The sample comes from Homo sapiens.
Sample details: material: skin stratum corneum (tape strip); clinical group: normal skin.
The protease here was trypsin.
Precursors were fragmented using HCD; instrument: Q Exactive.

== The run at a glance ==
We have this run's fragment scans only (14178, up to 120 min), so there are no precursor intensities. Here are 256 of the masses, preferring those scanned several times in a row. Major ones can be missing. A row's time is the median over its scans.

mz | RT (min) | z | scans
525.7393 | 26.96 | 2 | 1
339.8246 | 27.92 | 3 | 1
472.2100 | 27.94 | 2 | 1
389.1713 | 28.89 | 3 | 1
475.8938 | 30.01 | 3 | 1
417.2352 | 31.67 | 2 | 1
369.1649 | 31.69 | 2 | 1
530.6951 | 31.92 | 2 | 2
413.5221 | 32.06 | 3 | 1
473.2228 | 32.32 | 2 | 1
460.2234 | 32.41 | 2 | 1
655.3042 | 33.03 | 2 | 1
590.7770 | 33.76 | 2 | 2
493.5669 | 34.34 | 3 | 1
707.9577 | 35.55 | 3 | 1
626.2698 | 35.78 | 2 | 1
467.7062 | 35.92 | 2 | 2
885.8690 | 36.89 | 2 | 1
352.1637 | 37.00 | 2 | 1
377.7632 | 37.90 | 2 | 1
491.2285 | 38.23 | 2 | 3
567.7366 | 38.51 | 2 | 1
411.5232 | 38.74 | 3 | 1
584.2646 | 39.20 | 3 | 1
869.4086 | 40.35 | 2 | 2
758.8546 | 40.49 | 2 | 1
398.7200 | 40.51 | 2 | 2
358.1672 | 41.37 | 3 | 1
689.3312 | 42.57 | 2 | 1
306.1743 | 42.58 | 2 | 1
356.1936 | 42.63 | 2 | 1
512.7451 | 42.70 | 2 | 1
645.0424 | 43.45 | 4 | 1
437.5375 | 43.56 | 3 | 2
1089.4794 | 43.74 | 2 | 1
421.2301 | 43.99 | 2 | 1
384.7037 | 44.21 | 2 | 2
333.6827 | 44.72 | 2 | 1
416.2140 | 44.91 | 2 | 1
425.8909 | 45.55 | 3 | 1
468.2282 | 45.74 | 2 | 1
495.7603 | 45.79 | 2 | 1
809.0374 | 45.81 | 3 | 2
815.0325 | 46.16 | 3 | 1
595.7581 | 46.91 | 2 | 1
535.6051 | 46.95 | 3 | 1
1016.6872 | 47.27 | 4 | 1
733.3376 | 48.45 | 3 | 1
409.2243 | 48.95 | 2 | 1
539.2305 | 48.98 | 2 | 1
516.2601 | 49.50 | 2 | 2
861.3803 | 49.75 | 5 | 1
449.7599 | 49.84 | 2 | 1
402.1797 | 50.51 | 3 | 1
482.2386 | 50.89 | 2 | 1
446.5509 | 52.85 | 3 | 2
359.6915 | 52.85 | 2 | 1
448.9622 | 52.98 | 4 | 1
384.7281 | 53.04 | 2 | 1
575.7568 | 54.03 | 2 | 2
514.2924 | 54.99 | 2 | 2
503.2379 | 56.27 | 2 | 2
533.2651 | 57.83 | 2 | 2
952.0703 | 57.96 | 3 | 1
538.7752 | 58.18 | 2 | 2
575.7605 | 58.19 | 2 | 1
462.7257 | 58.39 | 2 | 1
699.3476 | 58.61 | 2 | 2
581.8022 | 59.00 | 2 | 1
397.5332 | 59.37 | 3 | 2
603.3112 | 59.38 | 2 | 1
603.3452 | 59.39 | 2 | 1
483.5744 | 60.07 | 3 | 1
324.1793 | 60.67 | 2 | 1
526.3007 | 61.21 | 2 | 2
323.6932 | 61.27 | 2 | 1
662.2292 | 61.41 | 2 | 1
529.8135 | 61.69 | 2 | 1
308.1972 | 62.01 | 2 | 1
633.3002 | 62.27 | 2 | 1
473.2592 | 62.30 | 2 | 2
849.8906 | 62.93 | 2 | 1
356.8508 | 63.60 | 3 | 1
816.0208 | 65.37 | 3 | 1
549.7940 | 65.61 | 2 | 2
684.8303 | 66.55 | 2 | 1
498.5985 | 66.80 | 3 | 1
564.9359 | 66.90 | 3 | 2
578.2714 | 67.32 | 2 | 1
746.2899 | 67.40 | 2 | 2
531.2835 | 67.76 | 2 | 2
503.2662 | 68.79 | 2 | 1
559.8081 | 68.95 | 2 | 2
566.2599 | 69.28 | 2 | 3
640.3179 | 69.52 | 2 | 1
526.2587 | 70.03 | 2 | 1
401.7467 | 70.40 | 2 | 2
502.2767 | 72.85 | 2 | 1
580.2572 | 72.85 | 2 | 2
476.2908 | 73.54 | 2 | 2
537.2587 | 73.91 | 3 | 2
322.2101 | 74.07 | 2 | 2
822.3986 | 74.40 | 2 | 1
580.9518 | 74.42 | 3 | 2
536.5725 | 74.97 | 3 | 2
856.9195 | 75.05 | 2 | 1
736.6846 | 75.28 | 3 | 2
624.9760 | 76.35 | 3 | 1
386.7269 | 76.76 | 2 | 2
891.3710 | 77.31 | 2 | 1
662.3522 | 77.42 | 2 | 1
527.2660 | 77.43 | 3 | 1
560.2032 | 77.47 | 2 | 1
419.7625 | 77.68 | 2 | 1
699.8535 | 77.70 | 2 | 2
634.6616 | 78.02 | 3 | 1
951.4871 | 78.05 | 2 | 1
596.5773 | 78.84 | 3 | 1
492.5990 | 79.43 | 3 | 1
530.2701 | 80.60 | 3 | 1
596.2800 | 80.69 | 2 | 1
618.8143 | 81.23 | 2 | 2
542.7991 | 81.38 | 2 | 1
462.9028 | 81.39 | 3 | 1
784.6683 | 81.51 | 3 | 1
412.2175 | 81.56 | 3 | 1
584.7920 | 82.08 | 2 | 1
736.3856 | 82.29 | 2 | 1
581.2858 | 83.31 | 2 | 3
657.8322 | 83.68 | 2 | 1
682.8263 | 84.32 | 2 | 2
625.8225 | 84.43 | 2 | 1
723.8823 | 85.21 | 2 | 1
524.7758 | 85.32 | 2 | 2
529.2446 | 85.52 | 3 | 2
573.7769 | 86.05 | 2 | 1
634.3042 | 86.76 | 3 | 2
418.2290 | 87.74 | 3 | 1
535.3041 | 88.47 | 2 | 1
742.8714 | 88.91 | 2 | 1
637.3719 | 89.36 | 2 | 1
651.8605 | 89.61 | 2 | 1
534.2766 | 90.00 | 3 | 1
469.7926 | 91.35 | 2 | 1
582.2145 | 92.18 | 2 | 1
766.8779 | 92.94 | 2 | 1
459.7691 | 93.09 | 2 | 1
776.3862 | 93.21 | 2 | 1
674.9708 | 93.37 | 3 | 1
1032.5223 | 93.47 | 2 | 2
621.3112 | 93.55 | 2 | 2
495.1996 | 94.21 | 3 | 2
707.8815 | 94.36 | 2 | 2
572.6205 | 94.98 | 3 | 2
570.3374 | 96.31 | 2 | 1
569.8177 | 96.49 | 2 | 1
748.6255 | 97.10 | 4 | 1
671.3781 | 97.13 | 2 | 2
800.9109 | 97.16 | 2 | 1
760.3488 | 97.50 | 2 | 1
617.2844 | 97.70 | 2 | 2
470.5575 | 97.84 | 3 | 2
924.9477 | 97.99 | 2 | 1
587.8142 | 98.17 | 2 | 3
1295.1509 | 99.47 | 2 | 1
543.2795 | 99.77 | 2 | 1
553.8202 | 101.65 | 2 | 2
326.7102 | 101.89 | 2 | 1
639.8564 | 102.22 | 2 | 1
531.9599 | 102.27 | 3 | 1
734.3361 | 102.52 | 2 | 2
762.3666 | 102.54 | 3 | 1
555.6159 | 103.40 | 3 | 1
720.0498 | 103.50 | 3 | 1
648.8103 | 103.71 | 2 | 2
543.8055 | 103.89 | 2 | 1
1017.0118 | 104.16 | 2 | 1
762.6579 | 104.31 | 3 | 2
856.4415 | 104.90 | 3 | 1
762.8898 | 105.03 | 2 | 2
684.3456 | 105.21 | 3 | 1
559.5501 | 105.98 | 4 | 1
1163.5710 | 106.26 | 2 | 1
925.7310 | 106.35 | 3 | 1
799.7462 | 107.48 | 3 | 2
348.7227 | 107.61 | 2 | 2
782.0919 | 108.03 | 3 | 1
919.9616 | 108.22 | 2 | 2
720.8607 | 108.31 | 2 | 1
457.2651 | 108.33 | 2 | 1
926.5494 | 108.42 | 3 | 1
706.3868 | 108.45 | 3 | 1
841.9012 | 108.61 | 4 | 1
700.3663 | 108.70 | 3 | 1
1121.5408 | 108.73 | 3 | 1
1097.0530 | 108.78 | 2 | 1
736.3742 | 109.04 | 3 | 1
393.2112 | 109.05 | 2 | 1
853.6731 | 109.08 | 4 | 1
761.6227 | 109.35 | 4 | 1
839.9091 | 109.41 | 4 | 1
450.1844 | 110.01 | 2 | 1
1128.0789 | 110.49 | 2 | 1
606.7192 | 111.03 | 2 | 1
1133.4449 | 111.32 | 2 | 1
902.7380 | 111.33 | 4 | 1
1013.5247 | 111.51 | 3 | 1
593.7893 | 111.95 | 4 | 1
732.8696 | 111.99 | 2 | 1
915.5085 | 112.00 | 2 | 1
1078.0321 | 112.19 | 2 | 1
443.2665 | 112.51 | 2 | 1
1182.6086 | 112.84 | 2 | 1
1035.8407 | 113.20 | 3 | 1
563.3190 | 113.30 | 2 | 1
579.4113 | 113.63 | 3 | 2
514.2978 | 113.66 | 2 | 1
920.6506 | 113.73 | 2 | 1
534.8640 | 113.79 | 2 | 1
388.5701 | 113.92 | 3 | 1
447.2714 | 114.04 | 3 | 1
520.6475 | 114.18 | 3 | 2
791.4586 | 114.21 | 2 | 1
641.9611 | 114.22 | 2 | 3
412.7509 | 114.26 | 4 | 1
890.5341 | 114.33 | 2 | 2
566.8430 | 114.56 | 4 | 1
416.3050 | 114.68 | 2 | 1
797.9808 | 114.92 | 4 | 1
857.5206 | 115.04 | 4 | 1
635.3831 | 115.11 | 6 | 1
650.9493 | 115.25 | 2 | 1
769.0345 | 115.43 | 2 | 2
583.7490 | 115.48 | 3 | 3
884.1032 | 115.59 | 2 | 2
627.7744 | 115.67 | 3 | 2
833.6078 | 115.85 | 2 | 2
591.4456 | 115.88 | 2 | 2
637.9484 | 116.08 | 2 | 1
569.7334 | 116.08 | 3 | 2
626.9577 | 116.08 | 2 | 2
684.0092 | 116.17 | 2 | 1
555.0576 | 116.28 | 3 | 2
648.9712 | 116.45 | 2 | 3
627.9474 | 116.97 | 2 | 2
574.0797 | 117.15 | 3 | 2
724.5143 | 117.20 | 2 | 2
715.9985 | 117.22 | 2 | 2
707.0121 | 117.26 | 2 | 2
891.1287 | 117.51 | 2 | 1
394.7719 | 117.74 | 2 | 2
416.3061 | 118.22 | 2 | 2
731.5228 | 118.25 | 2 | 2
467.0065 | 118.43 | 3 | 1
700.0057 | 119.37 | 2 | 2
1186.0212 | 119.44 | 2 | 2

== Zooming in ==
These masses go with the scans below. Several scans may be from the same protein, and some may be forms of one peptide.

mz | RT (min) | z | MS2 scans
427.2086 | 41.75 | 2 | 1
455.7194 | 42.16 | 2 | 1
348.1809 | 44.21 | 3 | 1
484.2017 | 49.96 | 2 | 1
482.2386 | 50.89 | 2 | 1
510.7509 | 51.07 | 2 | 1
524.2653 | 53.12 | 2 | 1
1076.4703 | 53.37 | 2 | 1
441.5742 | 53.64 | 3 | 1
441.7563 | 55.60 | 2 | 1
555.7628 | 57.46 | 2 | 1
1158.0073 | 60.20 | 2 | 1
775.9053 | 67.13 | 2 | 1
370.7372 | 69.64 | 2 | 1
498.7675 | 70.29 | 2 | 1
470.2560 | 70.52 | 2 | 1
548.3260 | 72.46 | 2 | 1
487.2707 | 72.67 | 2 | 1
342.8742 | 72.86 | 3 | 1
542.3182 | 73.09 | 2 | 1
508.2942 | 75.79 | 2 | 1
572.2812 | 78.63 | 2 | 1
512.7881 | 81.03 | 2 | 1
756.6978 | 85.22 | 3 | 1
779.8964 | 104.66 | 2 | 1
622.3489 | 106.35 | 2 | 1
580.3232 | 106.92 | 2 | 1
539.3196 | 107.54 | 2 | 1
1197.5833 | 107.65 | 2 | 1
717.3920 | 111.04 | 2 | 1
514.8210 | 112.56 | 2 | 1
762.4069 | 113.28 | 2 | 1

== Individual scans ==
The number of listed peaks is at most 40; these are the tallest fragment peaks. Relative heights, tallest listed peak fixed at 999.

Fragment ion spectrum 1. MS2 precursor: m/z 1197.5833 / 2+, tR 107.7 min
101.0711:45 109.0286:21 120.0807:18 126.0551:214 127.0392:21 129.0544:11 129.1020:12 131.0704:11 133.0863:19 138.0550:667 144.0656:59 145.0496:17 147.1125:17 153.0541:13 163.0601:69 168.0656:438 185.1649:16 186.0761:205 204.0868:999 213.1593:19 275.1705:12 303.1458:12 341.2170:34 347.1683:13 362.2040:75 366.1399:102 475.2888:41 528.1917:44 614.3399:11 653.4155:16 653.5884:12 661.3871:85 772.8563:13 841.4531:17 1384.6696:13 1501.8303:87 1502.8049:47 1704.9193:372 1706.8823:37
Candidates, best first: {"VLQC[Carbamidomethyl]LN[Glycan:HexNAc2Hex3]ISVLSQK": "strong"}
Protein: Kallikrein-5 (KLK5, Q9Y337)
Labelled peaks: 147.1125 (y1 +K), 275.1705 (y2 +Q), 362.2040 (y3 +S), 475.2888 (y4 +L), 661.3871 (y6 +SV), 213.1593 (b2 +VL), 341.2170 (b3 +Q), 614.3399 (b5 +C[Carbamidomethyl]L), 841.4531 (b7 +NI), 129.1020 (y1-H2O), 185.1649 (a2), 138.0550 (oxonium HexNAc fragment), 144.0656 (oxonium HexNAc fragment), 168.0656 (oxonium HexNAc-2H2O), 186.0761 (oxonium HexNAc-H2O), 204.0868 (oxonium HexNAc), 366.1399 (oxonium HexHexNAc), 528.1917 (oxonium Hex2HexNAc), 1501.8303 (Y0), 1704.9193 (Y1), 101.0711 (imm. Q)

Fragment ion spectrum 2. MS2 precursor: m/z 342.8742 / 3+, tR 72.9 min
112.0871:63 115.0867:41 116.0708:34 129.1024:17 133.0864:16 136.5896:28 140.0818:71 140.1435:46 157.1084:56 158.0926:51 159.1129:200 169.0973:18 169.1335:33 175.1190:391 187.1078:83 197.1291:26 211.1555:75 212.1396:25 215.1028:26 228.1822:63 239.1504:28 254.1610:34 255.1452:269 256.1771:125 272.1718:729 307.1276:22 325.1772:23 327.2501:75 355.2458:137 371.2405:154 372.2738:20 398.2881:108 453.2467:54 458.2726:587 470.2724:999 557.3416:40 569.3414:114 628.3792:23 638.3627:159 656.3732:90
Candidates, best first: {"RVVDVSVPR": "very strong"}
Protein: Serpin A12 (SERPINA12, Q8IW75)
Labelled peaks: 175.1190 (y1 +R), 272.1718 (y2 +P), 136.5896 (y2²⁺), 371.2405 (y3 +V), 458.2726 (y4 +S), 557.3416 (y5 +V), 256.1771 (b2 +RV), 355.2458 (b3 +V), 470.2724 (b4 +D), 569.3414 (b5 +V), 656.3732 (b6 +S), 157.1084 (y1-H2O), 158.0926 (y1-NH3), 254.1610 (y2-H2O), 255.1452 (y2-NH3), 239.1504 (b2-NH3), 453.2467 (b4-NH3), 638.3627 (b6-H2O), 228.1822 (a2), 327.2501 (a3), 628.3792 (a6), 159.1129 (internal-VS-CO), 169.0973 (internal-VS-H2O), 169.1335 (internal-VP-CO), 187.1078 (internal-VS), 197.1291 (internal-VP), 215.1028 (internal-VD), 112.0871 (imm. R-NH3)

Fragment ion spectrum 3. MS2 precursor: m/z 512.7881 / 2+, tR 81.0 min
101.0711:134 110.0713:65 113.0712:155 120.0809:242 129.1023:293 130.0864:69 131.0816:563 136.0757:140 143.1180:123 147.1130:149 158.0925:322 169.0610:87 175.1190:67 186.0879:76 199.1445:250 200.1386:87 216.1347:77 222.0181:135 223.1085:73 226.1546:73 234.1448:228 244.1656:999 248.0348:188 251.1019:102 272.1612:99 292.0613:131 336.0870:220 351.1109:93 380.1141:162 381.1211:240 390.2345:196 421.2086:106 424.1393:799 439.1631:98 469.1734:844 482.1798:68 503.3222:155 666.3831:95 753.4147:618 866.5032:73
Candidates, best first: {"[Carbamidomethyl]-TLSYIGVSK": "moderate"}
Protein: Serpin A12 (SERPINA12, Q8IW75), if the peptide is right
Labelled peaks: 147.1130 (y1 +K), 234.1448 (y2 +S), 390.2345 (y4 +GV), 503.3222 (y5 +I), 666.3831 (y6 +Y), 753.4147 (y7 +S), 866.5032 (y8 +L), 272.1612 (b2 +[Carbamidomethyl]-TL), 129.1023 (y1-H2O), 130.0864 (y1-NH3), 216.1347 (y2-H2O), 131.0816 (a1), 244.1656 (a2), 421.2086 (internal-SYIG), 136.0757 (imm. Y)

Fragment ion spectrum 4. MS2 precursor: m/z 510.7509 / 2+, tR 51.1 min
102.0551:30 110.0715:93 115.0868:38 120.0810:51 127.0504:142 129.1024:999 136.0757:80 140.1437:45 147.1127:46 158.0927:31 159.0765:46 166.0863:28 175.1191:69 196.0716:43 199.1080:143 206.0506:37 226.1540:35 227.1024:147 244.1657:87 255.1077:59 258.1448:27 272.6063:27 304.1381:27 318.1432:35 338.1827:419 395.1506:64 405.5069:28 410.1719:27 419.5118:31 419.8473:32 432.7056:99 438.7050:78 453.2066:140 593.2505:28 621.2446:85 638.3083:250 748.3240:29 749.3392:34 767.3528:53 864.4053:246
Candidates, best first: {"[Carbamidomethyl]-VPEPC[Carbamidomethyl]HPK": "strong"}
Protein: Cornifin-A (SPRR1A, P35321) (or a close relative)
Labelled peaks: 147.1127 (y1 +K), 244.1657 (y2 +P), 638.3083 (y5 +PC[Carbamidomethyl]H), 767.3528 (y6 +E), 864.4053 (y7 +P), 432.7056 (y7²⁺), 749.3392 (y6-H2O), 129.1024 (a1), 226.1540 (a2), 199.1080 (internal-PE-CO), 227.1024 (internal-PE), 395.1506 (internal-PC[Carbamidomethyl]H), 621.2446 (internal-PEPC[Carbamidomethyl]H), 102.0551 (imm. E), 110.0715 (imm. H)

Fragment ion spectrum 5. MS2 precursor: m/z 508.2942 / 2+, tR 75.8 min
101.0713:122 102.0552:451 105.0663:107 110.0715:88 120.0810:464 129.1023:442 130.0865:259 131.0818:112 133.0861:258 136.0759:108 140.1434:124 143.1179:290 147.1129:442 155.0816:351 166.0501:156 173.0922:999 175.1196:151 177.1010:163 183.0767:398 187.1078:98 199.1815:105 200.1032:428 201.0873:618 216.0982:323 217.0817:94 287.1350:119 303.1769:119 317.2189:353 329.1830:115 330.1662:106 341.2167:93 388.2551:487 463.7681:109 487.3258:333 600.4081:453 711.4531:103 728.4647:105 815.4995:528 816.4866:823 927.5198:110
Candidates, best first: {"AQSQ[Deamidated]LVAGIK": "moderate", "AQ[Deamidated]SQLVAGIK": "very weak", "AQSQLVAGIK at M+1": "very weak"}
Protein: Cystatin-M (CST6, Q15828)
Labelled peaks, assuming the first: 147.1129 (y1 +K), 317.2189 (y3 +GI), 388.2551 (y4 +A), 487.3258 (y5 +V), 600.4081 (y6 +L), 816.4866 (y8 +SQ[Deamidated]), 200.1032 (b2 +AQ), 287.1350 (b3 +S), 129.1023 (y1-H2O), 130.0865 (y1-NH3), 927.5198 (y9-NH3), 463.7681 (y9-H2O²⁺), 183.0767 (b2-NH3), 330.1662 (internal-SQ[Deamidated]L), 341.2167 (internal-LVAG), 101.0713 (imm. Q)

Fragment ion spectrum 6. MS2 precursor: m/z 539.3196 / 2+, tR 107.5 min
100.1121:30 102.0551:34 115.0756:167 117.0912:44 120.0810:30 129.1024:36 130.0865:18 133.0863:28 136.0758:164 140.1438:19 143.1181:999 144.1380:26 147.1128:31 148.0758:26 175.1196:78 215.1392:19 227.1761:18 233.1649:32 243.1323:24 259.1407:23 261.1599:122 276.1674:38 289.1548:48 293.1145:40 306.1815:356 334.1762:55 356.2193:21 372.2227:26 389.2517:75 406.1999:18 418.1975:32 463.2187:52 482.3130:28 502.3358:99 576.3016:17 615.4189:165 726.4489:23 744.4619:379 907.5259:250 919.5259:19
Candidates, best first: {"[Carbamidomethyl]-LYELIITR": "strong"}
Protein: Calpain-1 catalytic subunit (CAPN1, P07384)
Labelled peaks: 175.1196 (y1 +R), 276.1674 (y2 +T), 389.2517 (y3 +I), 502.3358 (y4 +I), 615.4189 (y5 +L), 744.4619 (y6 +E), 907.5259 (y7 +Y), 334.1762 (b2 +[Carbamidomethyl]-LY), 463.2187 (b3 +E), 576.3016 (b4 +L), 259.1407 (y2-NH3), 372.2227 (y3-NH3), 726.4489 (y6-H2O), 143.1181 (a1), 306.1815 (a2), 215.1392 (internal-IT), 227.1761 (internal-LI), 243.1323 (internal-EL), 293.1145 (internal-YE), 356.2193 (internal-ELI), 406.1999 (internal-YEL), 102.0551 (imm. E), 136.0758 (imm. Y)

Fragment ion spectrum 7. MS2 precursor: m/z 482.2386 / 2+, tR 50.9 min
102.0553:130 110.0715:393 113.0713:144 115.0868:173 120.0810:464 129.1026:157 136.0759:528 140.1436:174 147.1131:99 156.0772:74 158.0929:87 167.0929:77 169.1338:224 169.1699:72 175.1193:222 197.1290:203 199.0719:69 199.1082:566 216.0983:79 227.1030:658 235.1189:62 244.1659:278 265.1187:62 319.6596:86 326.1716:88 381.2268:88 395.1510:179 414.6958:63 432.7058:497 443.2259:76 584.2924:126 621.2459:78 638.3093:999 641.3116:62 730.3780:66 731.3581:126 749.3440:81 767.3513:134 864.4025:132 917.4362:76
Relative to scan 4, this peptide measures about 57.02 Da lighter. Recurring here: scan 4's y1, y2, y5, y6, y7 and y7²⁺.
Candidates, best first: {"VPEPC[Carbamidomethyl]HPK": "very strong"}
Protein: Cornifin-A (SPRR1A, P35321) (or a close relative)
Labelled peaks: 147.1131 (y1 +K), 244.1659 (y2 +P), 381.2268 (y3 +H), 638.3093 (y5 +PC[Carbamidomethyl]), 319.6596 (y5²⁺), 767.3513 (y6 +E), 864.4025 (y7 +P), 432.7058 (y7²⁺), 197.1290 (b2 +VP), 326.1716 (b3 +E), 129.1026 (y1-H2O), 749.3440 (y6-H2O), 169.1338 (a2), 199.1082 (internal-PE-CO), 227.1030 (internal-PE), 235.1189 (internal-HP), 395.1510 (internal-PC[Carbamidomethyl]H), 621.2459 (internal-PEPC[Carbamidomethyl]H), 102.0553 (imm. E), 110.0715 (imm. H)

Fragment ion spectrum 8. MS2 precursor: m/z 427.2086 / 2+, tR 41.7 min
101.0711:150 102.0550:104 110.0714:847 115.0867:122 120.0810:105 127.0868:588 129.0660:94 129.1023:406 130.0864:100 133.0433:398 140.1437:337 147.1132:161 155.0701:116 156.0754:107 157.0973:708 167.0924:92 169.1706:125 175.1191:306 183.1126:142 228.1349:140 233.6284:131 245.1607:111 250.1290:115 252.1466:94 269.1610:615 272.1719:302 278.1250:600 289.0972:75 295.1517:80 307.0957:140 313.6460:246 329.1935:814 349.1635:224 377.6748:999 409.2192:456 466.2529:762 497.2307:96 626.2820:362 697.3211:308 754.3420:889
Candidates, best first: {"VGAC[Carbamidomethyl]HGPR": "very strong"}
Protein: Proactivator polypeptide-like 1 (PSAPL1, Q6NUJ1)
Labelled peaks: 175.1191 (y1 +R), 272.1719 (y2 +P), 329.1935 (y3 +G), 466.2529 (y4 +H), 233.6284 (y4²⁺), 626.2820 (y5 +C[Carbamidomethyl]), 313.6460 (y5²⁺), 697.3211 (y6 +A), 349.1635 (y6²⁺), 754.3420 (y7 +G), 377.6748 (y7²⁺), 157.0973 (b2 +VG), 228.1349 (b3 +A), 129.1023 (a2), 101.0711 (internal-GA-CO), 129.0660 (internal-GA), 289.0972 (internal-GAC[Carbamidomethyl]), 110.0714 (imm. H), 133.0433 (imm. C(cam))

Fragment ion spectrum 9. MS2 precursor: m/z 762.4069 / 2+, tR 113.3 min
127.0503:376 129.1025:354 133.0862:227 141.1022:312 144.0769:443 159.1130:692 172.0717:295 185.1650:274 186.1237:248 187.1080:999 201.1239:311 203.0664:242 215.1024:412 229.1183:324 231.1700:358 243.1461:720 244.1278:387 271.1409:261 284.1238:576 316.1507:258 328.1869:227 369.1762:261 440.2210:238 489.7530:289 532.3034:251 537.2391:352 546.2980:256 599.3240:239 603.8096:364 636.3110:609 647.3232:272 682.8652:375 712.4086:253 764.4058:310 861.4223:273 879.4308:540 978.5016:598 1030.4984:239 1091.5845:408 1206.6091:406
Candidates, best first: {"GAVH[Carbamidomethyl]DVKDVLDSVL": "weak", "[Carbamidomethyl]-GAVHDVKDVLDSVL": "very weak", "GAVHD[Carbamidomethyl]VKDVLDSVL": "very weak"}
These differ only in where the modification sits.
Protein: Dermcidin (DCD, P81605), if the peptide is right
Labelled peaks, assuming the first: 231.1700 (y2 +VL), 537.2391 (b5), 636.3110 (b6 +V), 764.4058 (b7 +K), 879.4308 (b8 +D), 440.2210 (b8²⁺), 978.5016 (b9 +V), 489.7530 (b9²⁺), 1091.5845 (b10 +L), 546.2980 (b10²⁺), 1206.6091 (b11 +D), 603.8096 (b11²⁺), 647.3232 (b12²⁺ +S), 861.4223 (b8-H2O), 316.1507 (internal-LDS), 328.1869 (internal-DVL)

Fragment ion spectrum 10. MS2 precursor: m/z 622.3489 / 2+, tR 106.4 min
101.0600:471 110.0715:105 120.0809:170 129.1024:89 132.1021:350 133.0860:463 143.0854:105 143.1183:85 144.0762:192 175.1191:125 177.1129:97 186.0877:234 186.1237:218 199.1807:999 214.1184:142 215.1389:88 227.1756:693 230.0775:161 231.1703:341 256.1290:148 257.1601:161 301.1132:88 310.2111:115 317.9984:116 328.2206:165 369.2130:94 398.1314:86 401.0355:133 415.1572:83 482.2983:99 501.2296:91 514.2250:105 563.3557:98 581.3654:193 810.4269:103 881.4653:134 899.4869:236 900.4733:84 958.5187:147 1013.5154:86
Candidates, best first: {"ILTATVDNANVL": "strong"}
Protein: Keratin, type I cytoskeletal 14 (KRT14, P02533) (or a close relative)
Labelled peaks: 132.1021 (y1 +L), 231.1703 (y2 +V), 227.1756 (b2 +IL), 328.2206 (b3 +T), 899.4869 (b9), 1013.5154 (b10 +N), 310.2111 (b3-H2O), 482.2983 (b5-H2O), 581.3654 (b6-H2O), 810.4269 (b8-H2O), 881.4653 (b9-H2O), 199.1807 (a2), 186.0877 (internal-NA), 186.1237 (internal-NV-CO), 214.1184 (internal-NV), 215.1389 (internal-LT), 230.0775 (internal-DN), 301.1132 (internal-DNA), 415.1572 (internal-DNAN)

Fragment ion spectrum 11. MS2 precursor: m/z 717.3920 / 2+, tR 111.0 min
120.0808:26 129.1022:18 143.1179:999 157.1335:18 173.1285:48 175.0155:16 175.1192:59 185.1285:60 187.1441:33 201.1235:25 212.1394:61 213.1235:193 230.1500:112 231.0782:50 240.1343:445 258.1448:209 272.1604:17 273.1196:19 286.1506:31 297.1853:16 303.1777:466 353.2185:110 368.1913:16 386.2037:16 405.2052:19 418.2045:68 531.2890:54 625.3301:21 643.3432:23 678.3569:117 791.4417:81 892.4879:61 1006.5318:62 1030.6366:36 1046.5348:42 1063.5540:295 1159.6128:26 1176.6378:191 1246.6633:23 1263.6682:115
Candidates, best first: {"[Carbamidomethyl]-LSIGNTLFIDQR": "strong"}
Protein: Serpin A12 (SERPINA12, Q8IW75)
Labelled peaks: 175.1192 (y1 +R), 303.1777 (y2 +Q), 418.2045 (y3 +D), 531.2890 (y4 +I), 678.3569 (y5 +F), 791.4417 (y6 +L), 892.4879 (y7 +T), 1006.5318 (y8 +N), 1063.5540 (y9 +G), 1176.6378 (y10 +I), 1263.6682 (y11 +S), 258.1448 (b2 +[Carbamidomethyl]-LS), 643.3432 (b6), 286.1506 (y2-NH3), 1046.5348 (y9-NH3), 1159.6128 (y10-NH3), 240.1343 (b2-H2O), 353.2185 (b3-H2O), 625.3301 (b6-H2O), 143.1179 (a1), 230.1500 (a2), 173.1285 (internal-SI-CO), 201.1235 (internal-SI), 273.1196 (internal-GNT), 386.2037 (internal-IGNT), 120.0808 (imm. F)

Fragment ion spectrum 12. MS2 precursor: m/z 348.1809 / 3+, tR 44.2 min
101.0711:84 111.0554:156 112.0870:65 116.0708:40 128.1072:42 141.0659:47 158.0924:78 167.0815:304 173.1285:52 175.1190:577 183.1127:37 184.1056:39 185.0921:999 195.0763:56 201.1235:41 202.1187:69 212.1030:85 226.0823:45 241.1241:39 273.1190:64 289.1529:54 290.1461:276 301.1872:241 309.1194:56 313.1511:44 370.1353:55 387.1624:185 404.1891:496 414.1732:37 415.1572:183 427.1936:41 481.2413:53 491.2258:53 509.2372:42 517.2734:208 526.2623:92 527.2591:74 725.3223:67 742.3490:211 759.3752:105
Candidates, best first: {"SLT[Dehydrated]QNSAPSR": "very weak", "S[Dehydrated]LTQNSAPSR": "very weak"}
These differ only in where the modification sits.
Protein: Zinc finger protein 26 (ZNF26, P17031), if the peptide is right
Labelled peaks, assuming the first: 175.1190 (y1 +R), 517.2734 (y5), 759.3752 (y7 +QN), 201.1235 (b2 +SL), 526.2623 (b5 +T[Dehydrated]QN), 158.0924 (y1-NH3), 742.3490 (y7-NH3), 183.1127 (b2-H2O), 509.2372 (b5-NH3), 173.1285 (a2), 273.1190 (internal-NSA), 101.0711 (imm. Q), 112.0870 (imm. R-NH3)

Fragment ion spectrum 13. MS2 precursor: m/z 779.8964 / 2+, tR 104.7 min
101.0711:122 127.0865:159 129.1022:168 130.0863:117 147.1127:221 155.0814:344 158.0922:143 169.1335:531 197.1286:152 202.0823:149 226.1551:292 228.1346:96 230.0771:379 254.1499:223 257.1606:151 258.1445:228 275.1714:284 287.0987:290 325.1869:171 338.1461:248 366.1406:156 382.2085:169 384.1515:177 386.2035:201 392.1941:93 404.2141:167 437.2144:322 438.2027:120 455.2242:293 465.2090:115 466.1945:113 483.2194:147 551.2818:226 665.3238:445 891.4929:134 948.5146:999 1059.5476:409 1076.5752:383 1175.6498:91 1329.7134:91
Candidates, best first: {"[Carbamidomethyl]-GDGPVQGIINFEQK": "moderate"}
Protein: Superoxide dismutase [Cu-Zn] (SOD1, P00441), if the peptide is right
Labelled peaks: 147.1127 (y1 +K), 275.1714 (y2 +Q), 404.2141 (y3 +E), 551.2818 (y4 +F), 665.3238 (y5 +N), 891.4929 (y7 +II), 948.5146 (y8 +G), 1076.5752 (y9 +Q), 1175.6498 (y10 +V), 1329.7134 (y12 +GP), 230.0771 (b2 +[Carbamidomethyl]-GD), 287.0987 (b3 +G), 384.1515 (b4 +P), 483.2194 (b5 +V), 129.1022 (y1-H2O), 130.0863 (y1-NH3), 257.1606 (y2-H2O), 258.1445 (y2-NH3), 386.2035 (y3-H2O), 1059.5476 (y9-NH3), 366.1406 (b4-H2O), 465.2090 (b5-H2O), 202.0823 (a2), 455.2242 (a5), 127.0865 (internal-GP-CO), 155.0814 (internal-GP), 169.1335 (internal-PV-CO), 197.1286 (internal-PV), 228.1346 (internal-VQ), 254.1499 (internal-GPV), 325.1869 (internal-PVQ), 382.2085 (internal-GPVQ), 101.0711 (imm. Q)

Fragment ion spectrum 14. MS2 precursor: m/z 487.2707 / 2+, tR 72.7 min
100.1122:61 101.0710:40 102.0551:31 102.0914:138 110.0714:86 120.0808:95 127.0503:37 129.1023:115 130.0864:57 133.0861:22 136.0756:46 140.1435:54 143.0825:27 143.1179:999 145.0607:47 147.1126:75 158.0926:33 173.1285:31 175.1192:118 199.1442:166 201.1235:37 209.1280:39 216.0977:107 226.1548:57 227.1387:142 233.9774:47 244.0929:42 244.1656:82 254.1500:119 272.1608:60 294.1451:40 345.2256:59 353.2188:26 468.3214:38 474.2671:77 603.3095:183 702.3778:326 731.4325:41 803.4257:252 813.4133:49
Candidates, best first: {"[Carbamidomethyl]-LTVEEAVR": "strong"}
Protein: Plectin (PLEC, Q15149) (or a close relative)
Labelled peaks: 175.1192 (y1 +R), 345.2256 (y3 +AV), 474.2671 (y4 +E), 603.3095 (y5 +E), 702.3778 (y6 +V), 803.4257 (y7 +T), 272.1608 (b2 +[Carbamidomethyl]-LT), 158.0926 (y1-NH3), 254.1500 (b2-H2O), 353.2188 (b3-H2O), 143.1179 (a1), 244.1656 (a2), 173.1285 (internal-TV-CO), 201.1235 (internal-TV), 102.0551 (imm. E)

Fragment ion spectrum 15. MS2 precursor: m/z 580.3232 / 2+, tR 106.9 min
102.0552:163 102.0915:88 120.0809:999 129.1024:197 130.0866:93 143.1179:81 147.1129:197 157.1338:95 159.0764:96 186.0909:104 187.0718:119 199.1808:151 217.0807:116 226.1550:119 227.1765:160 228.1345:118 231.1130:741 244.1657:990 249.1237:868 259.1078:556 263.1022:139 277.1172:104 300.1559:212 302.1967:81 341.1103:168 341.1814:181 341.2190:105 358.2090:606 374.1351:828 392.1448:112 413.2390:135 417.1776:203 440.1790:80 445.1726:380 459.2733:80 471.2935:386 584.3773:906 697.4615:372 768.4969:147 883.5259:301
Candidates, best first: {"EFDAILINPK": "very strong"}
Protein: Guanine deaminase (GDA, Q9Y2T3)
Labelled peaks: 147.1129 (y1 +K), 244.1657 (y2 +P), 358.2090 (y3 +N), 471.2935 (y4 +I), 584.3773 (y5 +L), 697.4615 (y6 +I), 768.4969 (y7 +A), 883.5259 (y8 +D), 277.1172 (b2 +EF), 392.1448 (b3 +D), 129.1024 (y1-H2O), 130.0866 (y1-NH3), 226.1550 (y2-H2O), 341.1814 (y3-NH3), 259.1078 (b2-H2O), 374.1351 (b3-H2O), 445.1726 (b4-H2O), 102.0552 (a1), 249.1237 (a2), 159.0764 (internal-DA-CO), 187.0718 (internal-DA), 199.1808 (internal-IL-CO), 227.1765 (internal-IL), 228.1345 (internal-IN), 263.1022 (internal-FD), 300.1559 (internal-DAI), 341.2190 (internal-LIN), 413.2390 (internal-DAIL), 120.0809 (imm. F)

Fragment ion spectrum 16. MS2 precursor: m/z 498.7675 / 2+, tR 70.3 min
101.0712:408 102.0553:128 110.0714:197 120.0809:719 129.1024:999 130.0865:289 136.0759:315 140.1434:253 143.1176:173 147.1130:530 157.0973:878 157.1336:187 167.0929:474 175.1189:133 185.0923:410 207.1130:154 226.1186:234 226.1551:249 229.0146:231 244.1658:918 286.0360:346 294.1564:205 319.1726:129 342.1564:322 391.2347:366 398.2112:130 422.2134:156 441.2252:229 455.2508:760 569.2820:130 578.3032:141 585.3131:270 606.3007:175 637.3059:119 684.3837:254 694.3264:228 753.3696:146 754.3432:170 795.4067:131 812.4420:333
Candidates, best first: {"SPQVH[Carbamidomethyl]FPK": "strong"}
Protein: Kallikrein-5 (KLK5, Q9Y337)
Labelled peaks: 147.1130 (y1 +K), 244.1658 (y2 +P), 391.2347 (y3 +F), 585.3131 (y4 +H[Carbamidomethyl]), 684.3837 (y5 +V), 812.4420 (y6 +Q), 455.2508 (y7²⁺ +P), 185.0923 (b2 +SP), 606.3007 (b5 +QVH[Carbamidomethyl]), 753.3696 (b6 +F), 129.1024 (y1-H2O), 130.0865 (y1-NH3), 226.1551 (y2-H2O), 398.2112 (y6-NH3²⁺), 157.0973 (a2), 578.3032 (a5), 226.1186 (internal-PQ), 294.1564 (internal-VH[Carbamidomethyl]), 342.1564 (internal-H[Carbamidomethyl]F), 422.2134 (internal-QVH[Carbamidomethyl]), 441.2252 (internal-VH[Carbamidomethyl]F), 569.2820 (internal-QVH[Carbamidomethyl]F), 101.0712 (imm. Q), 110.0714 (imm. H), 120.0809 (imm. F)

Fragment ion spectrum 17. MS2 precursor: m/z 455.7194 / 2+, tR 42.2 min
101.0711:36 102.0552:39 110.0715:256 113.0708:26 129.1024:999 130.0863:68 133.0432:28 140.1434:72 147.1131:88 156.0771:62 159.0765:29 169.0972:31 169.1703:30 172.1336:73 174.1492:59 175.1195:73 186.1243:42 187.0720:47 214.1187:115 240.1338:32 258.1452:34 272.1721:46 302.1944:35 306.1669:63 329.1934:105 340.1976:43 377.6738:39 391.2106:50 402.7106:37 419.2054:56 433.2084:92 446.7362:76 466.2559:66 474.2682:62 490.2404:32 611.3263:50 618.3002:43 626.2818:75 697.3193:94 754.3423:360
Compared with scan 8, the neutral mass is about 57.02 Da heavier. Shared peaks include that scan's y1, y2, y3, y4, y5, y6, y7 and y7²⁺. Moved by the same mass: that scan's b2 to 214.1187.
Candidates, best first: {"[Carbamidomethyl]-VGAC[Carbamidomethyl]HGPR": "strong"}
Protein: Proactivator polypeptide-like 1 (PSAPL1, Q6NUJ1)
Labelled peaks: 175.1195 (y1 +R), 272.1721 (y2 +P), 329.1934 (y3 +G), 466.2559 (y4 +H), 626.2818 (y5 +C[Carbamidomethyl]), 697.3193 (y6 +A), 754.3423 (y7 +G), 377.6738 (y7²⁺), 214.1187 (b2 +[Carbamidomethyl]-VG), 129.1024 (a1), 186.1243 (a2), 110.0715 (imm. H), 133.0432 (imm. C(cam))

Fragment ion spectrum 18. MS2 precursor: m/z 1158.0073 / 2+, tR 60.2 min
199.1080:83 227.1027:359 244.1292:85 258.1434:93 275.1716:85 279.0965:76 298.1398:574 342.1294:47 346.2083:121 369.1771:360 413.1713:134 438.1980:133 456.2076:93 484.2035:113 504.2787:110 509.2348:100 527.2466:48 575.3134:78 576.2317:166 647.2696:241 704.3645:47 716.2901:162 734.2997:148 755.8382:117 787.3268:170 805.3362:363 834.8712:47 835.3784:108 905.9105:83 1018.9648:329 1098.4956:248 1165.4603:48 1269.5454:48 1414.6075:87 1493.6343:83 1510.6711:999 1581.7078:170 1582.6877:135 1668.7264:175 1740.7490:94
Candidates, best first: {"YDPEAASAPGSGNPC[Carbamidomethyl]HEASAAQK": "very strong"}
Protein: Dermcidin (DCD, P81605)
Labelled peaks: 275.1716 (y2 +QK), 346.2083 (y3 +A), 504.2787 (y5 +SA), 575.3134 (y6 +A), 704.3645 (y7 +E), 1098.4956 (y10 +PC[Carbamidomethyl]H), 1269.5454 (y12 +GN), 1510.6711 (y15 +PGS), 755.8382 (y15²⁺), 1581.7078 (y16 +A), 1668.7264 (y17 +S), 834.8712 (y17²⁺), 905.9105 (y19²⁺ +AA), 1018.9648 (y21²⁺ +PE), 279.0965 (b2 +YD), 576.2317 (b5 +PEA), 647.2696 (b6 +A), 734.2997 (b7 +S), 805.3362 (b8 +A), 258.1434 (y2-NH3), 1493.6343 (y15-NH3), 716.2901 (b7-H2O), 787.3268 (b8-H2O), 199.1080 (internal-PE-CO), 227.1027 (internal-PE), 298.1398 (internal-PEA), 342.1294 (internal-DPE), 369.1771 (internal-PEAA), 456.2076 (internal-PEAAS), 527.2466 (internal-PEAASA)

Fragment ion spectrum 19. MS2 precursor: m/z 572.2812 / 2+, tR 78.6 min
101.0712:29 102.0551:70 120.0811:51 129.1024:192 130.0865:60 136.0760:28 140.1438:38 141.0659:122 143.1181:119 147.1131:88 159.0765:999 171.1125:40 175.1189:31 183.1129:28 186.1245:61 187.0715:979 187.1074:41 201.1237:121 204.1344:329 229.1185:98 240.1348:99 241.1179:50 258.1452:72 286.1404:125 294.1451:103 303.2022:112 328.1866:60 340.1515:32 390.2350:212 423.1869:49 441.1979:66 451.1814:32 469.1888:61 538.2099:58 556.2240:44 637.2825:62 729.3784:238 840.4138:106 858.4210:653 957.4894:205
Candidates, best first: {"DAVED[Dehydrated]LESVGK": "weak", "DAVEDLE[Dehydrated]SVGK": "very weak"}
These differ only in where the modification sits.
Protein: Dermcidin (DCD, P81605)
Labelled peaks, assuming the first: 147.1131 (y1 +K), 204.1344 (y2 +G), 303.2022 (y3 +V), 390.2350 (y4 +S), 729.3784 (y7 +D[Dehydrated]LE), 858.4210 (y8 +E), 957.4894 (y9 +V), 187.0715 (b2 +DA), 286.1404 (b3 +V), 129.1024 (y1-H2O), 130.0865 (y1-NH3), 186.1245 (y2-H2O), 187.1074 (y2-NH3), 840.4138 (y8-H2O), 159.0765 (a2), 258.1452 (a3), 143.1181 (internal-AV-CO), 171.1125 (internal-AV), 201.1237 (internal-VE-CO), 229.1185 (internal-VE), 340.1515 (internal-ED[Dehydrated]L), 102.0551 (imm. E)

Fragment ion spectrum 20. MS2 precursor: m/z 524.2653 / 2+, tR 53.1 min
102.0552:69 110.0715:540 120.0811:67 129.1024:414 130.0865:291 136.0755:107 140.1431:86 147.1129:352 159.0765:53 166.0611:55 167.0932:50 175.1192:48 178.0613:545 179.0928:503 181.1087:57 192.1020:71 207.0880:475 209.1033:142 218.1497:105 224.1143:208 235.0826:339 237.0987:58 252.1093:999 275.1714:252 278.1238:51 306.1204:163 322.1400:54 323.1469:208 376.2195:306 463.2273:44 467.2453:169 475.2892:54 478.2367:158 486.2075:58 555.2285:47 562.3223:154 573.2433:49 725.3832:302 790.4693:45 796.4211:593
Candidates, best first: {"[Carbamidomethyl]-GHAYSVTGAK": "strong"}
Protein: Calpain-1 catalytic subunit (CAPN1, P07384)
Labelled peaks: 147.1129 (y1 +K), 218.1497 (y2 +A), 275.1714 (y3 +G), 376.2195 (y4 +T), 475.2892 (y5 +V), 562.3223 (y6 +S), 725.3832 (y7 +Y), 796.4211 (y8 +A), 467.2453 (y9²⁺ +H), 252.1093 (b2 +[Carbamidomethyl]-GH), 323.1469 (b3 +A), 486.2075 (b4 +Y), 573.2433 (b5 +S), 129.1024 (y1-H2O), 130.0865 (y1-NH3), 555.2285 (b5-H2O), 224.1143 (a2), 159.0765 (internal-TG), 181.1087 (internal-HA-CO), 209.1033 (internal-HA), 322.1400 (internal-AYS), 110.0715 (imm. H), 136.0755 (imm. Y)

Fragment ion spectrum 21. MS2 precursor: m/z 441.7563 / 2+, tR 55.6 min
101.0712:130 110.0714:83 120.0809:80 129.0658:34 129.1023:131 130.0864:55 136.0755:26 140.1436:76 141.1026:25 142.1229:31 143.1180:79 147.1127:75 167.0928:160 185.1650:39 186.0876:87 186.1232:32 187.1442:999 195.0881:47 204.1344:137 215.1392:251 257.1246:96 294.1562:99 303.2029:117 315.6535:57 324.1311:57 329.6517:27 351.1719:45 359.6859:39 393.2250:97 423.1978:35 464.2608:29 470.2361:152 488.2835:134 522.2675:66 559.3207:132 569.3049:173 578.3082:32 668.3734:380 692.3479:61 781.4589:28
Candidates, best first: {"TLVVH[Carbamidomethyl]EK": "weak", "TLVVHE[Carbamidomethyl]K": "very weak"}
These differ only in where the modification sits.
Protein: Superoxide dismutase [Cu-Zn] (SOD1, P00441), if the peptide is right
Labelled peaks, assuming the first: 147.1127 (y1 +K), 470.2361 (y3 +H[Carbamidomethyl]E), 569.3049 (y4 +V), 668.3734 (y5 +V), 781.4589 (y6 +L), 215.1392 (b2 +TL), 129.1023 (y1-H2O), 130.0864 (y1-NH3), 187.1442 (a2), 294.1562 (internal-VH[Carbamidomethyl]), 324.1311 (internal-H[Carbamidomethyl]E), 393.2250 (internal-VVH[Carbamidomethyl]), 423.1978 (internal-VH[Carbamidomethyl]E), 522.2675 (internal-VVH[Carbamidomethyl]E), 110.0714 (imm. H)

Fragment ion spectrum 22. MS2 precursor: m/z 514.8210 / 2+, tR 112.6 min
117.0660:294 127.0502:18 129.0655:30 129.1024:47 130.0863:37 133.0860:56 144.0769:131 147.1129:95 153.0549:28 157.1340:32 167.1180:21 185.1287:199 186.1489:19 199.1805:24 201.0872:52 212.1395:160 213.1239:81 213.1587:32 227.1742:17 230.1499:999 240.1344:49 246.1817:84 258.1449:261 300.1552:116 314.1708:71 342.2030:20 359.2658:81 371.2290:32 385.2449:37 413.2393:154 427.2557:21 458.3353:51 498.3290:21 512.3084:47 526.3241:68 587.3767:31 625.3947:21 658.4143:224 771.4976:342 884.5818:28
Candidates, best first: {"[Carbamidomethyl]-SLIAEVLVK": "strong"}
Protein: Secretoglobin family 1D member 2 (SCGB1D2, O95969)
Labelled peaks: 147.1129 (y1 +K), 246.1817 (y2 +V), 359.2658 (y3 +L), 458.3353 (y4 +V), 587.3767 (y5 +E), 658.4143 (y6 +A), 771.4976 (y7 +I), 884.5818 (y8 +L), 258.1449 (b2 +[Carbamidomethyl]-SL), 371.2290 (b3 +I), 129.1024 (y1-H2O), 130.0863 (y1-NH3), 240.1344 (b2-H2O), 117.0660 (a1), 230.1499 (a2), 157.1340 (internal-IA-CO), 185.1287 (internal-IA), 199.1805 (internal-LI-CO), 201.0872 (internal-AE), 213.1587 (internal-VL), 227.1742 (internal-LI), 300.1552 (internal-AEV), 314.1708 (internal-IAE), 342.2030 (internal-EVL), 413.2393 (internal-IAEV), 427.2557 (internal-LIAE)

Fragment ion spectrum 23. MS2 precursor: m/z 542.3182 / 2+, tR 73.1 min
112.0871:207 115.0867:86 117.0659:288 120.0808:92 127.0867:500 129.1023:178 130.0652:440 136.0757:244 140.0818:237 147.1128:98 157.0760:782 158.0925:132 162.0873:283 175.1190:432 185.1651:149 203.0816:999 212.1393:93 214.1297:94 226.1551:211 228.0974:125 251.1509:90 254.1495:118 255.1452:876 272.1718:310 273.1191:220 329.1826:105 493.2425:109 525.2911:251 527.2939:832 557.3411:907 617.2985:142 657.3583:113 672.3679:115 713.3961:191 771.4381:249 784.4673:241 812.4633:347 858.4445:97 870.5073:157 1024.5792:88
Relative to scan 2, the neutral mass is about 57.02 Da heavier. Shared peaks include scan 2's y1, y2 and y5. Shifted by that mass: that scan's b4 to 527.2939, b6 to 713.3961.
Candidates, best first: {"[Carbamidomethyl]-RVVDVSVPR": "strong"}
Protein: Serpin A12 (SERPINA12, Q8IW75)
Labelled peaks: 175.1190 (y1 +R), 272.1718 (y2 +P), 557.3411 (y5 +VSV), 672.3679 (y6 +D), 771.4381 (y7 +V), 870.5073 (y8 +V), 214.1297 (b1 +[Carbamidomethyl]-R), 527.2939 (b4 +VVD), 713.3961 (b6 +VS), 812.4633 (b7 +V), 158.0925 (y1-NH3), 255.1452 (y2-NH3), 784.4673 (a7), 112.0871 (imm. R-NH3)

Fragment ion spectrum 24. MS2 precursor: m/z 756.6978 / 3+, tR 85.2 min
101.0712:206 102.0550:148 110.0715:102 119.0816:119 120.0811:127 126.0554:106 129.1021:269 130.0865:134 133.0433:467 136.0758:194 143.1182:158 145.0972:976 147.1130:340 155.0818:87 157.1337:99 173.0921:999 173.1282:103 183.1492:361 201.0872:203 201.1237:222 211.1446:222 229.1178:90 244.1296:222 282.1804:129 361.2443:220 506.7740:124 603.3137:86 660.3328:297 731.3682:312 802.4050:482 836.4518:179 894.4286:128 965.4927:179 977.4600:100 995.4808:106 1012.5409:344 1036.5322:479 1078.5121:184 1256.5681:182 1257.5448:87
Candidates, best first: {"VTGDH[Carbamidomethyl]VDLTTC[Carbamidomethyl]PLAAGAQQEK": "very weak"}
Protein: Cystatin-M (CST6, Q15828), if the peptide is right
Labelled peaks: 147.1130 (y1 +K), 603.3137 (y5), 660.3328 (y6 +G), 731.3682 (y7 +A), 802.4050 (y8 +A), 1012.5409 (y10 +PL), 506.7740 (y10²⁺), 201.1237 (b2 +VT), 894.4286 (b8), 995.4808 (b9 +T), 1256.5681 (b11 +TC[Carbamidomethyl]), 129.1021 (y1-H2O), 130.0865 (y1-NH3), 977.4600 (b9-H2O), 1078.5121 (b10-H2O), 173.1282 (a2), 282.1804 (internal-PLA), 101.0712 (imm. Q), 102.0550 (imm. E), 110.0715 (imm. H), 133.0433 (imm. C(cam))

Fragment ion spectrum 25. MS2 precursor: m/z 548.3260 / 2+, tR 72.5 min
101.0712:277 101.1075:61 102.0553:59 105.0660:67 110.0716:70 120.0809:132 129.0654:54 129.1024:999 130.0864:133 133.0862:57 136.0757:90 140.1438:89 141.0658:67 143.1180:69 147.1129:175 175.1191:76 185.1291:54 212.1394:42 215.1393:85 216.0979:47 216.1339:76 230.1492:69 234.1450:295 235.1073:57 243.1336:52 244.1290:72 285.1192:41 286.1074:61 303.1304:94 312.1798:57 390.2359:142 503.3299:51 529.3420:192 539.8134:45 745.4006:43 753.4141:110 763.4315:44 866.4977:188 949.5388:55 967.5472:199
Candidates, best first: {"KTLSYIGVSK": "very strong"}
Protein: Serpin A12 (SERPINA12, Q8IW75)
Labelled peaks: 147.1129 (y1 +K), 234.1450 (y2 +S), 390.2359 (y4 +GV), 753.4141 (y7 +SYI), 866.4977 (y8 +L), 967.5472 (y9 +T), 230.1492 (b2 +KT), 763.4315 (b7), 949.5388 (b9 +VS), 129.1024 (y1-H2O), 130.0864 (y1-NH3), 216.1339 (y2-H2O), 212.1394 (b2-H2O), 101.1075 (a1), 539.8134 (precursor-NH3²⁺), 244.1290 (internal-GVS), 136.0757 (imm. Y)

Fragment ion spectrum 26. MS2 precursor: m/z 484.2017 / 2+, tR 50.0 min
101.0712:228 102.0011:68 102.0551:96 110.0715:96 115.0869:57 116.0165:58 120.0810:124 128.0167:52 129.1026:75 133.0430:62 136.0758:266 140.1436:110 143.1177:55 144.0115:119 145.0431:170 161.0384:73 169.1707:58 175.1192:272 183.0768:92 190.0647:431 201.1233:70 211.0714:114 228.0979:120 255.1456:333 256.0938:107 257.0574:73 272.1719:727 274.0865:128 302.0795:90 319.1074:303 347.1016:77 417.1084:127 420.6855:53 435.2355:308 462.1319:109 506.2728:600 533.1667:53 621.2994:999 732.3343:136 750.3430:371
Candidates, best first: {"[Carbamidomethyl]-C[Carbamidomethyl]EDAYPR": "moderate"}
Protein: Kallikrein-5 (KLK5, Q9Y337), if the peptide is right
Labelled peaks: 175.1192 (y1 +R), 272.1719 (y2 +P), 435.2355 (y3 +Y), 506.2728 (y4 +A), 621.2994 (y5 +D), 750.3430 (y6 +E), 347.1016 (b2 +[Carbamidomethyl]-C[Carbamidomethyl]E), 462.1319 (b3 +D), 533.1667 (b4 +A), 255.1456 (y2-NH3), 732.3343 (y6-H2O), 190.0647 (a1), 319.1074 (a2), 102.0551 (imm. E), 133.0430 (imm. C(cam)), 136.0758 (imm. Y)

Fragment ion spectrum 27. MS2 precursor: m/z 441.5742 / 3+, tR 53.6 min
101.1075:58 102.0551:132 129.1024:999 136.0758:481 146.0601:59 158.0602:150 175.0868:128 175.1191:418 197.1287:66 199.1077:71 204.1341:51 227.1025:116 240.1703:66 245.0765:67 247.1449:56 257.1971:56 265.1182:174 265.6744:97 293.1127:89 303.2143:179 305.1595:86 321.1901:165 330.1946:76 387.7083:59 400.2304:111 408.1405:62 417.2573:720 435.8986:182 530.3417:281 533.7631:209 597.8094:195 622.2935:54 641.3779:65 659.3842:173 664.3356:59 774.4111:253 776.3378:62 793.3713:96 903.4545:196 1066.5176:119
Candidates, best first: {"QCRIYELRNK": "weak"}
Protein: Proteasome subunit beta type-5 (PSMB5, P28074), if the peptide is right
Labelled peaks: 417.2573 (y3 +RNK), 530.3417 (y4 +L), 265.6744 (y4²⁺), 659.3842 (y5 +E), 330.1946 (y5²⁺), 793.3713 (b6), 129.1024 (y1-H2O), 400.2304 (y3-NH3), 641.3779 (y5-H2O), 321.1901 (y5-H2O²⁺), 776.3378 (b6-NH3), 435.8986 (precursor-NH3³⁺), 101.1075 (imm. K), 102.0551 (imm. E), 136.0758 (imm. Y)

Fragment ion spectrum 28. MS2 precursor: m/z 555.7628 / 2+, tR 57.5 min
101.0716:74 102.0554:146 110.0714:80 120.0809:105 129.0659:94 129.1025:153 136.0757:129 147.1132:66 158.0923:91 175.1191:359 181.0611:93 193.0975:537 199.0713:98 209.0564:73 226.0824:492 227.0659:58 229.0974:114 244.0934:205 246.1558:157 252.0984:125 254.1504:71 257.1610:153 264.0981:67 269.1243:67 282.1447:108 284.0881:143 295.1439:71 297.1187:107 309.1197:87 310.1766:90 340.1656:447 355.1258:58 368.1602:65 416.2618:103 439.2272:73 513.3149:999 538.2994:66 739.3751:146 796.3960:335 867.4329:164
Candidates, best first: {"ENAGED[Dehydrated]PGLAR": "moderate", "ENAGE[Dehydrated]DPGLAR": "very weak"}
These differ only in where the modification sits.
Protein: Dermcidin (DCD, P81605)
Labelled peaks, assuming the first: 175.1191 (y1 +R), 246.1558 (y2 +A), 416.2618 (y4 +GL), 513.3149 (y5 +P), 257.1610 (y5²⁺), 739.3751 (y7 +ED[Dehydrated]), 796.3960 (y8 +G), 867.4329 (y9 +A), 244.0934 (b2 +EN), 158.0923 (y1-NH3), 226.0824 (b2-H2O), 227.0659 (b2-NH3), 297.1187 (b3-H2O), 355.1258 (b4-NH3), 102.0554 (a1), 101.0716 (internal-AG-CO), 129.0659 (internal-AG), 252.0984 (internal-D[Dehydrated]PG), 284.0881 (internal-GED[Dehydrated])

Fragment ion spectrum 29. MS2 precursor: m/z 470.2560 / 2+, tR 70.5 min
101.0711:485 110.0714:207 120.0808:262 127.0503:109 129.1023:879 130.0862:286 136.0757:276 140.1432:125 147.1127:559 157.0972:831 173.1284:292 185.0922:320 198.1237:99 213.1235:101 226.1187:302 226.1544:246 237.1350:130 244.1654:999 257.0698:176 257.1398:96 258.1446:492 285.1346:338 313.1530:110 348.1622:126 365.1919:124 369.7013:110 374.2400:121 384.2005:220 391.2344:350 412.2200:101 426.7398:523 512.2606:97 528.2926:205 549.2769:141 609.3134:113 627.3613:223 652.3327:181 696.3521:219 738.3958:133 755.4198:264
Compared with scan 16, the neutral mass is about 57.02 Da lighter. The peaks in common include scan 16's b2, y1, y2 and y3. Moved by the same mass: scan 16's b5 to 549.2769, b6 to 696.3521, y4 to 528.2926, y5 to 627.3613, y6 to 755.4198.
Candidates, best first: {"SPQVHFPK": "very strong"}
Protein: Kallikrein-5 (KLK5, Q9Y337)
Labelled peaks: 147.1127 (y1 +K), 244.1654 (y2 +P), 391.2344 (y3 +F), 528.2926 (y4 +H), 627.3613 (y5 +V), 755.4198 (y6 +Q), 426.7398 (y7²⁺ +P), 185.0922 (b2 +SP), 313.1530 (b3 +Q), 412.2200 (b4 +V), 549.2769 (b5 +H), 696.3521 (b6 +F), 129.1023 (y1-H2O), 130.0862 (y1-NH3), 226.1544 (y2-H2O), 738.3958 (y6-NH3), 369.7013 (y6-NH3²⁺), 157.0972 (a2), 198.1237 (internal-PQ-CO), 226.1187 (internal-PQ), 237.1350 (internal-VH), 257.1398 (internal-HF-CO), 285.1346 (internal-HF), 365.1919 (internal-QVH), 384.2005 (internal-VHF), 512.2606 (internal-QVHF), 609.3134 (internal-PQVHF), 101.0711 (imm. Q), 110.0714 (imm. H), 120.0808 (imm. F)

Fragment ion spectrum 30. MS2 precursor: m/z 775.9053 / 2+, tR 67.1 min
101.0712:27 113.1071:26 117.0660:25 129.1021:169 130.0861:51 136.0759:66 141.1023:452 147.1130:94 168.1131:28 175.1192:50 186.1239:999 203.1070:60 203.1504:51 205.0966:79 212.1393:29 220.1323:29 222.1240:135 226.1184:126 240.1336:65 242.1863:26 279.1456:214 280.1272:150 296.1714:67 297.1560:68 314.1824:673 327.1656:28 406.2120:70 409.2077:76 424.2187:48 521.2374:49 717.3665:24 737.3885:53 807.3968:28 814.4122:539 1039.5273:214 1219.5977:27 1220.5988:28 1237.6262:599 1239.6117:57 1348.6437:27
Candidates, best first: {"[Carbamidomethyl]-KQPTPQPPVDC[Carbamidomethyl]VK": "moderate", "K[Carbamidomethyl]QPTPQPPVDC[Carbamidomethyl]VK": "very weak"}
These differ only in where the modification sits.
Protein: Loricrin (LORICRIN, P23490)
Labelled peaks, assuming the first: 147.1130 (y1 +K), 406.2120 (y3 +C[Carbamidomethyl]V), 521.2374 (y4 +D), 717.3665 (y6 +PV), 814.4122 (y7 +P), 1039.5273 (y9 +PQ), 1237.6262 (y11 +PT), 186.1239 (b1 +[Carbamidomethyl]-K), 314.1824 (b2 +Q), 737.3885 (b6), 129.1021 (y1-H2O), 130.0861 (y1-NH3), 1220.5988 (y11-NH3), 296.1714 (b2-H2O), 297.1560 (b2-NH3), 226.1184 (internal-QP), 327.1656 (internal-QPT), 409.2077 (internal-PPVD), 424.2187 (internal-QPTP), 101.0712 (imm. Q)

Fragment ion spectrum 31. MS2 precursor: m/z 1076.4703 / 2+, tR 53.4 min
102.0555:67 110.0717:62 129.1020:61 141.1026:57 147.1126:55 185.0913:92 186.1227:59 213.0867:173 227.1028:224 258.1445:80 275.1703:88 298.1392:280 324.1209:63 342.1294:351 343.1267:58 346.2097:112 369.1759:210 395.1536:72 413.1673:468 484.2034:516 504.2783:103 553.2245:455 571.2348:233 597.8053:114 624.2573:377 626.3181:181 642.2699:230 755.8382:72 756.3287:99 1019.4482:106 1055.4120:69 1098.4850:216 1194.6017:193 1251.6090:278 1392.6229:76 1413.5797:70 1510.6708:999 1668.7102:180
Compared with scan 18, this peptide measures about 163.07 Da lighter. The peaks in common include scan 18's y2, y3, y5, y15 and y15²⁺. Shifted by that mass: scan 18's b5 to 413.1673 (b4 here), b6 to 484.2034 (b5 here), b7 to 571.2348 (b6 here), b8 to 642.2699 (b7 here).
Candidates, best first: {"DPEAASAPGSGNPC[Carbamidomethyl]HEASAAQK": "very strong"}
Protein: Dermcidin (DCD, P81605)
Labelled peaks: 147.1126 (y1 +K), 275.1703 (y2 +Q), 346.2097 (y3 +A), 504.2783 (y5 +SA), 1510.6708 (y15), 755.8382 (y15²⁺), 213.0867 (b2 +DP), 342.1294 (b3 +E), 413.1673 (b4 +A), 484.2034 (b5 +A), 571.2348 (b6 +S), 642.2699 (b7 +A), 129.1020 (y1-H2O), 258.1445 (y2-NH3), 324.1209 (b3-H2O), 395.1536 (b4-H2O), 553.2245 (b6-H2O), 624.2573 (b7-H2O), 185.0913 (a2), 227.1028 (internal-PE), 298.1392 (internal-PEA), 369.1759 (internal-PEAA), 102.0555 (imm. E), 110.0717 (imm. H)

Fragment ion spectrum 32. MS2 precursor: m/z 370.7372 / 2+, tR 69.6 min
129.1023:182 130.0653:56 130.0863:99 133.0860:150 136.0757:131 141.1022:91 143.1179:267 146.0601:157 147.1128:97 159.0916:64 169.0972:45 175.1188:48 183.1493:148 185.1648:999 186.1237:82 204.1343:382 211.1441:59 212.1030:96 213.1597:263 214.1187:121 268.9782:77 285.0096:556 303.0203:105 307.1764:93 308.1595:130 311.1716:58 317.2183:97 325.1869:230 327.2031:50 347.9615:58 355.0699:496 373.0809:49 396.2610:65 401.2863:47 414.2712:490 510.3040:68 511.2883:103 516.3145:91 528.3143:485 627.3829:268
Candidates, best first: {"IVNPIGK": "very strong"}
Protein: Serpin A12 (SERPINA12, Q8IW75)
Labelled peaks: 147.1128 (y1 +K), 204.1343 (y2 +G), 317.2183 (y3 +I), 414.2712 (y4 +P), 528.3143 (y5 +N), 627.3829 (y6 +V), 213.1597 (b2 +IV), 327.2031 (b3 +N), 129.1023 (y1-H2O), 130.0863 (y1-NH3), 186.1237 (y2-H2O), 396.2610 (y4-H2O), 511.2883 (y5-NH3), 185.1648 (a2), 183.1493 (internal-PI-CO), 211.1441 (internal-PI), 212.1030 (internal-NP), 214.1187 (internal-VN), 311.1716 (internal-VNP), 325.1869 (internal-NPI)

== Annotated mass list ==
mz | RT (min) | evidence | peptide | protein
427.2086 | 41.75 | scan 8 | VGAC[Carbamidomethyl]HGPR | PSAPL1
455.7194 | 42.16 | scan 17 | [Carbamidomethyl]-VGAC[Carbamidomethyl]HGPR | PSAPL1
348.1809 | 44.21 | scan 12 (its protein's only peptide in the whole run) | SLT[Dehydrated]QNSAPSR (only a guess) | ZNF26, if the peptide is right (rests on one peptide)
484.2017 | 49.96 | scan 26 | [Carbamidomethyl]-C[Carbamidomethyl]EDAYPR (uncertain) | KLK5, if the peptide is right
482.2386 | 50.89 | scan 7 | VPEPC[Carbamidomethyl]HPK | SPRR1A (or a close relative)
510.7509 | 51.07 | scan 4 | [Carbamidomethyl]-VPEPC[Carbamidomethyl]HPK | SPRR1A (or a close relative)
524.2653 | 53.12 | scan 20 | [Carbamidomethyl]-GHAYSVTGAK | CAPN1
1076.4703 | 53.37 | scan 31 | DPEAASAPGSGNPC[Carbamidomethyl]HEASAAQK | DCD
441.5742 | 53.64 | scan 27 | QCRIYELRNK (uncertain) | PSMB5, if the peptide is right
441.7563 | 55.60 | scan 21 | TLVVH[Carbamidomethyl]EK (uncertain) | SOD1, if the peptide is right
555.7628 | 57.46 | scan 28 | ENAGED[Dehydrated]PGLAR (site uncertain) | DCD
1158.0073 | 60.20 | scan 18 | YDPEAASAPGSGNPC[Carbamidomethyl]HEASAAQK | DCD
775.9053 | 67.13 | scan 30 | [Carbamidomethyl]-KQPTPQPPVDC[Carbamidomethyl]VK (site uncertain) | LORICRIN
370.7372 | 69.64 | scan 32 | IVNPIGK | SERPINA12
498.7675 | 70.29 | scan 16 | SPQVH[Carbamidomethyl]FPK | KLK5
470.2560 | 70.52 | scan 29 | SPQVHFPK | KLK5
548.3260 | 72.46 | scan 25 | KTLSYIGVSK | SERPINA12
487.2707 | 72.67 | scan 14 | [Carbamidomethyl]-LTVEEAVR | PLEC (or a close relative)
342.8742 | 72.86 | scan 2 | RVVDVSVPR | SERPINA12
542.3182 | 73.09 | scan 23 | [Carbamidomethyl]-RVVDVSVPR | SERPINA12
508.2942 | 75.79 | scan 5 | AQSQ[Deamidated]LVAGIK (modification uncertain) | CST6
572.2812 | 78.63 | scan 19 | DAVED[Dehydrated]LESVGK (site uncertain) | DCD
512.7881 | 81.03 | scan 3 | [Carbamidomethyl]-TLSYIGVSK (uncertain) | SERPINA12, if the peptide is right
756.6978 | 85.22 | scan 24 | VTGDH[Carbamidomethyl]VDLTTC[Carbamidomethyl]PLAAGAQQEK (only a guess) | CST6, if the peptide is right
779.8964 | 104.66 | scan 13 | [Carbamidomethyl]-GDGPVQGIINFEQK (uncertain) | SOD1, if the peptide is right
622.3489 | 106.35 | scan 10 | ILTATVDNANVL | KRT14 (or a close relative)
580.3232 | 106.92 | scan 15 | EFDAILINPK | GDA
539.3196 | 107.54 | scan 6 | [Carbamidomethyl]-LYELIITR | CAPN1
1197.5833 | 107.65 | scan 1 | VLQC[Carbamidomethyl]LN[Glycan:HexNAc2Hex3]ISVLSQK | KLK5
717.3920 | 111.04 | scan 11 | [Carbamidomethyl]-LSIGNTLFIDQR | SERPINA12
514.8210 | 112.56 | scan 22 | [Carbamidomethyl]-SLIAEVLVK | SCGB1D2
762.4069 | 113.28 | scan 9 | GAVH[Carbamidomethyl]DVKDVLDSVL (uncertain) | DCD, if the peptide is right

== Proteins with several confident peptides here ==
- Scans 1, 16 and 29: 2 peptides of Kallikrein-5 (KLK5, Q9Y337). These scans cover residues 195-215 of its 293 residues. Scan 26 may belong here too.
- Scans 2, 11, 23, 25 and 32: 4 peptides of Serpin A12 (SERPINA12, Q8IW75). These scans cover residues 132-143, 302-310, 321-330 and 408-414 of its 414 residues. Scan 3 may belong here too.
- Scans 6 and 20: 2 peptides of Calpain-1 catalytic subunit (CAPN1, P07384). These scans cover residues 271-280 and 655-662 of its 714 residues.
- Scans 18, 19, 28 and 31: 4 peptides of Dermcidin (DCD, P81605). These scans cover residues 20-53 and 86-96 of its 110 residues. Scan 9 may belong here too.